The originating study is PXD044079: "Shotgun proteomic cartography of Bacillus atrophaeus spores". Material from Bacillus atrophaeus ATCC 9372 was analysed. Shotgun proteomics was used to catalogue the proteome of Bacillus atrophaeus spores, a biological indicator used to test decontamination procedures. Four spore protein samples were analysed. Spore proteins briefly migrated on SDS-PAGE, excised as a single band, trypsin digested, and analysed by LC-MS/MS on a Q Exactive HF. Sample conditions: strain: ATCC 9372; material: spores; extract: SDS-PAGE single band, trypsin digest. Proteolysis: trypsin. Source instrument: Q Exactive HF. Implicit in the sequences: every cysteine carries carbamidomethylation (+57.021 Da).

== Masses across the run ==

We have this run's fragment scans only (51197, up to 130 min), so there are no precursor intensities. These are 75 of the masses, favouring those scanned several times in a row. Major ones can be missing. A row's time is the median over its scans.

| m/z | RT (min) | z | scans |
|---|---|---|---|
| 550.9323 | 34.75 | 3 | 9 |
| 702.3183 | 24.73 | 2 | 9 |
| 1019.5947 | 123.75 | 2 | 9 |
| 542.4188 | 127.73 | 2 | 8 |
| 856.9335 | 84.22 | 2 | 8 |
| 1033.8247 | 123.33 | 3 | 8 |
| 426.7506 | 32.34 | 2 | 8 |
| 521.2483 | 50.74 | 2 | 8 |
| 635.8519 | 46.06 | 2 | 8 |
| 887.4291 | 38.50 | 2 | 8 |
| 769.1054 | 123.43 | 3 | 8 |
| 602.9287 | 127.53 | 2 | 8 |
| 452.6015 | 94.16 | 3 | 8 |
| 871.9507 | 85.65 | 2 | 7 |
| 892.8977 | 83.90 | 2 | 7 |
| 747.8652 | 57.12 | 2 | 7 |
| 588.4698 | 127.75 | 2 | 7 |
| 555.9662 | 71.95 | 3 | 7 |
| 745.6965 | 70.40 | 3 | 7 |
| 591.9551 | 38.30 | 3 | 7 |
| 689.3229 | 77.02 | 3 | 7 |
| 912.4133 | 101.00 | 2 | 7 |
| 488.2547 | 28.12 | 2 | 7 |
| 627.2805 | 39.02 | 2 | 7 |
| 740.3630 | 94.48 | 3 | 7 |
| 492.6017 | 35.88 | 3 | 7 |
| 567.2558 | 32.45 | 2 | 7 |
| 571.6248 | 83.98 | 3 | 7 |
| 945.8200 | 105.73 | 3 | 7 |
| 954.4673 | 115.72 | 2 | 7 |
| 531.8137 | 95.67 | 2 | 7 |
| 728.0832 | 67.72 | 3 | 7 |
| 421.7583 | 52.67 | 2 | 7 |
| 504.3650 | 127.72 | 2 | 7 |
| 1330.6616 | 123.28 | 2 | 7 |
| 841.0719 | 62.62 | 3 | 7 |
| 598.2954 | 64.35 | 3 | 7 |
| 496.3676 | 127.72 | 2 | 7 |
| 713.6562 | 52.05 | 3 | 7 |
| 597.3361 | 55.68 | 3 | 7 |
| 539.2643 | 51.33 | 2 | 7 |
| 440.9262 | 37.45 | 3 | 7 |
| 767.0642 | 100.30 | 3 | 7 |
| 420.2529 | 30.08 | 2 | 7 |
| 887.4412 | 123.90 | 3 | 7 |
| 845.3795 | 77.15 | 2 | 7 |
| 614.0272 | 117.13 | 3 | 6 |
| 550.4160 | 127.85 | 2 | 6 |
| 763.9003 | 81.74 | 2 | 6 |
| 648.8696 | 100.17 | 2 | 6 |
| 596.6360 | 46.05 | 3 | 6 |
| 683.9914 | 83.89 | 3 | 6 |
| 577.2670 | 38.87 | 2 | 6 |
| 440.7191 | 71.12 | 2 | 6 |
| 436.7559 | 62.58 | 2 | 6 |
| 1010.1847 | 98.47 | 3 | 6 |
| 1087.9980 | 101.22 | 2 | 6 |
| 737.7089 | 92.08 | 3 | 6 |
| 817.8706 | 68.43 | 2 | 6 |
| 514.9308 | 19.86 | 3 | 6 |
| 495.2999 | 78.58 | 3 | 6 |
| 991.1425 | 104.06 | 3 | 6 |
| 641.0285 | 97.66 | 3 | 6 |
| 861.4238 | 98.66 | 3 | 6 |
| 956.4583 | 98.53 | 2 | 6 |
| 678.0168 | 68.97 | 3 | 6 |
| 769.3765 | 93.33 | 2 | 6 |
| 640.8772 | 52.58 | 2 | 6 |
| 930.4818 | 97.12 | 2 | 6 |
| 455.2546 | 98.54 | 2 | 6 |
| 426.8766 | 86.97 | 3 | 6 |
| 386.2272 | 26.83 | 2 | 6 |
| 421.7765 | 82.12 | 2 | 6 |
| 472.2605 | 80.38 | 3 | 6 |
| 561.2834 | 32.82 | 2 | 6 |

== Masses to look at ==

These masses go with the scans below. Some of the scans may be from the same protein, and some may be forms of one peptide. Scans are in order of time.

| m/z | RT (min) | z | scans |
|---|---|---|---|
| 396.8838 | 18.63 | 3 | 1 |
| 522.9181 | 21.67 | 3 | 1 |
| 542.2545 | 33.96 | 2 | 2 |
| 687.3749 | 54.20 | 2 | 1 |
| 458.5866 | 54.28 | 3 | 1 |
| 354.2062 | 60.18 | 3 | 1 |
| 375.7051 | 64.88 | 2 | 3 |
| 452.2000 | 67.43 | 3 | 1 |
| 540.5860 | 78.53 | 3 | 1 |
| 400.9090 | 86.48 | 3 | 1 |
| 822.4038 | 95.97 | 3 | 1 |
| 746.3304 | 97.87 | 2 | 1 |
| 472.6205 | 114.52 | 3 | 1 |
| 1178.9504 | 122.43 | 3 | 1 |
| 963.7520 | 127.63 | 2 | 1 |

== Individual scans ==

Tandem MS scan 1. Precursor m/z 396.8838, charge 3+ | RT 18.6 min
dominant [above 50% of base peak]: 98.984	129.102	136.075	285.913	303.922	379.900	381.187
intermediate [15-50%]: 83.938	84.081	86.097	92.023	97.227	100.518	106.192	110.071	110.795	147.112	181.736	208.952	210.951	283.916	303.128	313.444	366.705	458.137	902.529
Explained peaks: nothing assigned
Candidates, best first: no peptide assigned

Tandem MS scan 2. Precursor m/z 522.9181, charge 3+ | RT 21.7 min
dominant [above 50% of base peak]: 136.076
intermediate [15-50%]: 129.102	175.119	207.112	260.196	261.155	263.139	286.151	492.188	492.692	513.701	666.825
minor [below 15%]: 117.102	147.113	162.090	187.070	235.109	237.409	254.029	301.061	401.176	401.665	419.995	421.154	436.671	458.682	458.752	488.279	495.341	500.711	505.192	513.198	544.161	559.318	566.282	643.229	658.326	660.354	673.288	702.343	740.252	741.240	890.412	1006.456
Explained peaks: y1 +K 147.113; y2 +N 261.155; y4 +NI 488.279; y5 +A 559.318; y8 +DDT 890.412; y12(2+) 666.825; y13(2+) +A 702.343; b2 +YA 235.109; y1-18 129.102; a2 207.112; Imm-Y 136.076
Candidates, best first:
1. YAGEQKDDTANINK, firm

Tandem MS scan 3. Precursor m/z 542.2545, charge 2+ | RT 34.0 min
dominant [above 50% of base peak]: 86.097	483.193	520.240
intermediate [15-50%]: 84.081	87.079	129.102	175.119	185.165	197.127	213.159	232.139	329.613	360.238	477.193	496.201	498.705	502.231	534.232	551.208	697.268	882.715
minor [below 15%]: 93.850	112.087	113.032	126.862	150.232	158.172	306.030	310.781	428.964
Explained peaks: nothing assigned
Candidates, best first: no confident match

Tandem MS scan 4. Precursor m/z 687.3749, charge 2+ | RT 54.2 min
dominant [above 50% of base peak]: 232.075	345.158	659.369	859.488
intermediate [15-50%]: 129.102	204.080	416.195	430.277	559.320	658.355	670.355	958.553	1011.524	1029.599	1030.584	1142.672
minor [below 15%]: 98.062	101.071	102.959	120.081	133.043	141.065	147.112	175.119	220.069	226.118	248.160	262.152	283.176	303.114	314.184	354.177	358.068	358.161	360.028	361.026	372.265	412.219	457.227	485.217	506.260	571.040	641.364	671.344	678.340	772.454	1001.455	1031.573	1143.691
Explained peaks: y1 +K 147.112; y2 +T 248.160; y6 659.369; y7 +I 772.454; y8 +S 859.488; y9 +V 958.553; y10 +A 1029.599; y11 +L 1142.672; b2 +CA 232.075; b3 +L 345.158; b4 +A 416.195; y1-18 129.102; y6-18 641.364; a1 133.043; a2 204.080; int(PGK) 283.176; int(PGKE) 412.219
Candidates, best first:
1. CALAVSIPGKETK, firm

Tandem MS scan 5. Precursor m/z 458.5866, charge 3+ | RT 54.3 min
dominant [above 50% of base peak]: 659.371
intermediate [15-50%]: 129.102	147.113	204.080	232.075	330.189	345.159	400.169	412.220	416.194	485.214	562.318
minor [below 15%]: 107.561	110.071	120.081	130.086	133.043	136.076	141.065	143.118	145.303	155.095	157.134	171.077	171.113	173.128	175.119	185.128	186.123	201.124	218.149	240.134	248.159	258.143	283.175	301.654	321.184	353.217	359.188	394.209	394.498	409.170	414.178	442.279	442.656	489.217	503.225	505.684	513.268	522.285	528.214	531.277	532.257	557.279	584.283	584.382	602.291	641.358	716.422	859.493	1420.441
The same neutral mass as scan 4, at another charge and at about the same time. Recurring here: scan 4's b2, b3, b4, y1, y2, y6 and y8.
Explained peaks: y1 +K 147.113; y2 +T 248.159; y5 +GKE 562.318; y6 +P 659.371; y6(2+) 330.189; y8 +SI 859.493; b2 +CA 232.075; b3 +L 345.159; b4 +A 416.194; b6 +VS 602.291; y1-18 129.102; y1-17 130.086; y3-18 359.188; y6-18 641.358; y6-18(2+) 321.184; b6-18 584.283; a1 133.043; a2 204.080; int(AV-28) 143.118; int(AL-28) 157.134; int(AV) 171.113; int(SI-28) 173.128; int(AL) 185.128; int(GK) 186.123; int(SI) 201.124; int(KE-18) 240.134; int(KE) 258.143; int(PGK) 283.175; int(PGKE) 412.220; int(PGKET) 513.268
Candidates, best first:
1. CALAVSIPGKETK, firm

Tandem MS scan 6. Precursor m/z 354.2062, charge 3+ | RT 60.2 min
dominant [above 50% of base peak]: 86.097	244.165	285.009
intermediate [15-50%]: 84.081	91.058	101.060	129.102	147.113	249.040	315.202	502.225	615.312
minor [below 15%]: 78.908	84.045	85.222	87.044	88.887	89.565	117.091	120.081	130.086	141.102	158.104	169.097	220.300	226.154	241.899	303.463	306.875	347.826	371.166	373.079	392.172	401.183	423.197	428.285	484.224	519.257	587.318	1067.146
Explained peaks: y1 +K 147.113; y2 +P 244.165; y3 +A 315.202; y3(2+) 158.104; y4 +L 428.285; y1-18 129.102; y1-17 130.086; y2-18 226.154; b4-18 502.225; b5-18 615.312; int(AP-28) 141.102; int(AP) 169.097; Imm-E-18 84.045; Imm-K-17 84.081; Imm-L/I 86.097; Imm-F 120.081
Candidates, best first:
1. EFKDILAPK, firm

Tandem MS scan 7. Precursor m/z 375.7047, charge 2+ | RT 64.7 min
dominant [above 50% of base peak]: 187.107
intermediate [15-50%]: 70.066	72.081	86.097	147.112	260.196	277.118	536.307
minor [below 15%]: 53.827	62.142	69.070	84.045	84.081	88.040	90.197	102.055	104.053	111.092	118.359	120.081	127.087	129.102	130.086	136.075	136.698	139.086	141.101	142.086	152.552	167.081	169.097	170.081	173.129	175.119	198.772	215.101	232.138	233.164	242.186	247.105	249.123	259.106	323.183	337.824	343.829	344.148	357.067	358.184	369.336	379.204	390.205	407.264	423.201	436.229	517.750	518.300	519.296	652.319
Explained peaks: nothing assigned
Candidates, best first: unidentified

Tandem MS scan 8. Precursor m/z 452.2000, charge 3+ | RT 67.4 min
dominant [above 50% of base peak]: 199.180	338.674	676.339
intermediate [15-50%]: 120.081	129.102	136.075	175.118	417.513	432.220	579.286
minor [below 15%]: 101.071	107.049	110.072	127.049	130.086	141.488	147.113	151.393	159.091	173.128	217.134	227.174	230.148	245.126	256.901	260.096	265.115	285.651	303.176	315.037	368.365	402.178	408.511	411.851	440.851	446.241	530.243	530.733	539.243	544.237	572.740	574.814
Explained peaks: nothing assigned
Candidates, best first: unknown

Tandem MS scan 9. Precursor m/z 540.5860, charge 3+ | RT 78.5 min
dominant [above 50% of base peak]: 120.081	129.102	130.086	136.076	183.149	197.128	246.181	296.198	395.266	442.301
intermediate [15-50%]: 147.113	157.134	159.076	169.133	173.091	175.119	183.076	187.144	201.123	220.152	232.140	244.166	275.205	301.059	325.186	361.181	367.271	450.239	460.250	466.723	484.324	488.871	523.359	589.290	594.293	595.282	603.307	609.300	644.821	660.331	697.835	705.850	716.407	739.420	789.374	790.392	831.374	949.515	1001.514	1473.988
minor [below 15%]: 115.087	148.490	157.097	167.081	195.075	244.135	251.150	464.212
Explained peaks: y1 +K 147.113; y2 +K 275.205; y6 739.420; y8 +DF 1001.514; y10(2+) +GE 594.293; y11(2+) +T 644.821; y1-18 129.102; y1-17 130.086; b2-18 183.076; a2 173.091; Imm-F 120.081; Imm-Y 136.076
Candidates, best first:
1. EAMTGEDFGYMLKK, good

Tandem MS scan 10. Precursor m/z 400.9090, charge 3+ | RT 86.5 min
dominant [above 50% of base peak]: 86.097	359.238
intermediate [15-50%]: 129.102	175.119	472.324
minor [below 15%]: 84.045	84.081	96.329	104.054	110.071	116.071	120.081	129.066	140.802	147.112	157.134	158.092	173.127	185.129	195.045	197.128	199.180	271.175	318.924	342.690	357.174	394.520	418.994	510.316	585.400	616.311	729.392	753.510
Explained peaks: y1 +R 175.119; y3 +AI 359.238; y4 +I 472.324; y5 +L 585.400; b5 616.311; b6 +L 729.392; y1-17 158.092; y2-17 271.175; int(IA-28) 157.134; int(IA) 185.129; int(IDQ) 357.174; Imm-Q-17 84.045; Imm-K-17 84.081; Imm-L/I 86.097; Imm-M 104.054
Candidates, best first:
1. MKIDQLIAIR, good

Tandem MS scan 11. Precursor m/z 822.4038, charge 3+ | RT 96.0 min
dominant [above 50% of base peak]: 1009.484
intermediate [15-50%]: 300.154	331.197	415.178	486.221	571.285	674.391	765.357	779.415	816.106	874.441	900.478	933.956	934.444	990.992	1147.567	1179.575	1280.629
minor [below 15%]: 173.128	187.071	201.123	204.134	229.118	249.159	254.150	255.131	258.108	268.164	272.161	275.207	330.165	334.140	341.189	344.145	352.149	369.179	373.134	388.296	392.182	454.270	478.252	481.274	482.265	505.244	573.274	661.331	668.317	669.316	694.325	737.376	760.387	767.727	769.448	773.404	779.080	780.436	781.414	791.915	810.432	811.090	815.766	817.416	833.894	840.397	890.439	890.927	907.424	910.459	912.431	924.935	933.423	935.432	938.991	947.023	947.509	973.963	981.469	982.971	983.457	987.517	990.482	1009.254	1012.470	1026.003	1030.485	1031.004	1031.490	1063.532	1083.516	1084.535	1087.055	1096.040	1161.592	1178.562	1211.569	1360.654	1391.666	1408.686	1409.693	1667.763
Explained peaks: y2 +GK 204.134; y3 +H 341.189; y4 +H 478.252; y6 +SE 694.325; y7 +A 765.357; y8 +F 912.431; y9 +P 1009.484; y9(2+) 505.244; y11 +GL 1179.575; y12 +T 1280.629; y13 +Q 1408.686; y15(2+) +EE 833.894; y16(2+) +I 890.439; y17(2+) +S 933.956; y18(2+) +L 990.482; y19(2+) +A 1026.003; y20(2+) +D 1083.516; b2 +AD 187.071; b3 +I 300.154; b4 +D 415.178; b5 +A 486.221; y11-18 1161.592; y13-17 1391.666; y17-18(2+) 924.935; b7-18 668.317; b8-18 781.414; b9-18 910.459; a3 272.161; int(GLP) 268.164; int(SIE) 330.165; int(DID) 344.145; y18(2+) isotope 990.992; y13 isotope 1409.693
Candidates, best first:
1. ADIDALSIEEQTGLPFASEHHGK, firm

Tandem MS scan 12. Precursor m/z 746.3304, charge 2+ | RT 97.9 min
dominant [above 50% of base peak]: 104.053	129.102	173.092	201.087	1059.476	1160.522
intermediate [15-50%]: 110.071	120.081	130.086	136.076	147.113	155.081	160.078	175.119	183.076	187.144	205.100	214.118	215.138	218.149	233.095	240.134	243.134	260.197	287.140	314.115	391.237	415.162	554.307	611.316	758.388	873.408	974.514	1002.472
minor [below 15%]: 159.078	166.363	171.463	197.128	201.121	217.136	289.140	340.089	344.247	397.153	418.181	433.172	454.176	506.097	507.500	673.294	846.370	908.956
Compared with scan 9, the neutral mass is about 128.09 Da lighter. Recurring here: scan 9's y1. Shifted by that mass: that scan's y6 to 611.316 (y5 here), y8 to 873.408 (y7 here).
Explained peaks: y1 +K 147.113; y2 +L 260.197; y3 +M 391.237; y4 +Y 554.307; y5 +G 611.316; y6 +F 758.388; y7 +D 873.408; y8 +E 1002.472; y9 +G 1059.476; y10 +T 1160.522; b2 +EA 201.087; b4 +MT 433.172; y1-18 129.102; y1-17 130.086; y12-17(2+) 673.294; b2-18 183.076; b3-18 314.115; b4-18 415.162; a2 173.092; int(TG) 159.078; int(MT-28) 205.100; int(MT) 233.095; Imm-M 104.053; Imm-F 120.081; Imm-Y 136.076
Candidates, best first:
1. EAMTGEDFGYMLK, firm

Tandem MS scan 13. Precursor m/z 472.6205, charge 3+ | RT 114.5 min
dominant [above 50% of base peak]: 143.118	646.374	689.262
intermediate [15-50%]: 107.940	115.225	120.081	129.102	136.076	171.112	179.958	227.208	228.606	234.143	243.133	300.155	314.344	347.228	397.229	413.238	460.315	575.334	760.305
Explained peaks: y5 646.374; y1-18 129.102; b2-18(2+) 120.081
Candidates, best first:
1. KQTTVIVELKEK, tentative

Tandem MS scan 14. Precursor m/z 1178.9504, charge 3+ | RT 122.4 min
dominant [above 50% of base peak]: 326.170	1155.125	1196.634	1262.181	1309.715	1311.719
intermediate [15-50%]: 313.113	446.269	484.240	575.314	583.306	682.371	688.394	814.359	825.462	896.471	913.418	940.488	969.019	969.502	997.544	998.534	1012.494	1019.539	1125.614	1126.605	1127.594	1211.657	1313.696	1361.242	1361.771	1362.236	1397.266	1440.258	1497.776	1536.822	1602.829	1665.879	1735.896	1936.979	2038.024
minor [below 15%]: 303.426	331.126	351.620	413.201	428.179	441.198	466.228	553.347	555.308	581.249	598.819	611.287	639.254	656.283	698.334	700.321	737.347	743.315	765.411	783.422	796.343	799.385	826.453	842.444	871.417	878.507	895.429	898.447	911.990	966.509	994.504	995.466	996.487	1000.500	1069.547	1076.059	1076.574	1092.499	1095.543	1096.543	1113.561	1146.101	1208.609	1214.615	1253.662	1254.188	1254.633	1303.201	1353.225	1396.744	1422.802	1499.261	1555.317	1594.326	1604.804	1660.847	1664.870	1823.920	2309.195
Explained peaks: y4 446.269; y5 +E 575.314; y6 +L 688.394; y7 +H 825.462; y9 +TA 997.544; y10 +Q 1125.614; y11 +A 1196.634; y11(2+) 598.819; y12 +I 1309.715; y13 +I 1422.802; y14 +N 1536.822; y17(2+) +SAQ 911.990; y18(2+) +G 940.488; y19(2+) +G 969.019; y20(2+) +T 1019.539; y21(2+) +I 1076.059; y22(2+) +T 1126.605; y23 +G 2309.195; y23(2+) 1155.125; y24(2+) +I 1211.657; y25(2+) +T 1262.181; y26(2+) +V 1311.719; y27(2+) +V 1361.242; y28(2+) +A 1396.744; y29(2+) +S 1440.258; b3 +NTD 331.126; b4 +P 428.179; b6 +LD 656.283; b7 +S 743.315; b8 +A 814.359; b9 +V 913.418; b10 +V 1012.494; b11 +T 1113.561; b15 1497.776; y23-18(2+) 1146.101; y25-17(2+) 1253.662; y26-17(2+) 1303.201; y32-17(2+) 1594.326; b3-18 313.113; b6-17 639.254; b8-18 796.343; b9-18 895.429; b10-18 994.504; b10-17 995.466; b11-18 1095.543; b12-18 1208.609; int(DPL) 326.170; int(PLDS) 413.201; int(DPLD) 441.198; int(PLDSA) 484.240; int(PLDSAV) 583.306; b11-18 isotope 1096.543
Candidates, best first:
1. NTDPLDSAVVTIGTITGGSAQNIIAQTAHLEGTIR, firm

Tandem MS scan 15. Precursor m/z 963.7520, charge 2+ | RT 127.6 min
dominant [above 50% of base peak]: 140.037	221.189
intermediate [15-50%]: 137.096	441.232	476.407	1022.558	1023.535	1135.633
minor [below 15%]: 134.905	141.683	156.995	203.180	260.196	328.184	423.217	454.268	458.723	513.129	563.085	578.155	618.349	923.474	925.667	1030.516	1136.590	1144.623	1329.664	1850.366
Explained peaks: nothing assigned
Candidates, best first: no reliable match

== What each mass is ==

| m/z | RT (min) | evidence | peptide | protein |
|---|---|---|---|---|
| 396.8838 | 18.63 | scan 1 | unassigned | - |
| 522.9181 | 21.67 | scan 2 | YAGEQKDDTANINK | dITP/XTP pyrophosphatase (A0ABM5LZL1) |
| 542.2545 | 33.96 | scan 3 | unassigned | - |
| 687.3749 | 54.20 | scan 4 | CALAVSIPGKETK | dITP/XTP pyrophosphatase (A0ABM5LZL1) |
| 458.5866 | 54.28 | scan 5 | CALAVSIPGKETK | dITP/XTP pyrophosphatase (A0ABM5LZL1) |
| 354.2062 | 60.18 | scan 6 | EFKDILAPK | dITP/XTP pyrophosphatase (A0ABM5LZL1) |
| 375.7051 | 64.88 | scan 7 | unassigned | - |
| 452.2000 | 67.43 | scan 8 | unassigned | - |
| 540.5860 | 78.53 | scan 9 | EAMTGEDFGYMLKK | N-acetyldiaminopimelate deacetylase (A0ABM5LVN0) |
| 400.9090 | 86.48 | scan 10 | MKIDQLIAIR | N-acetyldiaminopimelate deacetylase (A0ABM5LVN0) |
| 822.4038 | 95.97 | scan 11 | ADIDALSIEEQTGLPFASEHHGK | N-acetyldiaminopimelate deacetylase (A0ABM5LVN0) |
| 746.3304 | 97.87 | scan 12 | EAMTGEDFGYMLK | N-acetyldiaminopimelate deacetylase (A0ABM5LVN0) |
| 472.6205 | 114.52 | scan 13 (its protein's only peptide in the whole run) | KQTTVIVELKEK (uncertain) | Extracellular serine protease (A0ABM5M2D5), if the peptide is right (rests on one peptide) |
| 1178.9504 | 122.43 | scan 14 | NTDPLDSAVVTIGTITGGSAQNIIAQTAHLEGTIR | N-acetyldiaminopimelate deacetylase (A0ABM5LVN0) |
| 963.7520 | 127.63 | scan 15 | unassigned | - |

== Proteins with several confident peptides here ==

- Scans 2, 4, 5 and 6: 3 peptides of dITP/XTP pyrophosphatase (BATR1942_11945, A0ABM5LZL1). These scans cover residues 16-24, 89-102 and 121-133 of its 195 residues.
- Scans 9, 10, 11, 12 and 14: 5 peptides of N-acetyldiaminopimelate deacetylase (BATR1942_04860, A0ABM5LVN0). These scans cover residues 1-10, 68-90, 216-250 and 317-330 of its 374 residues.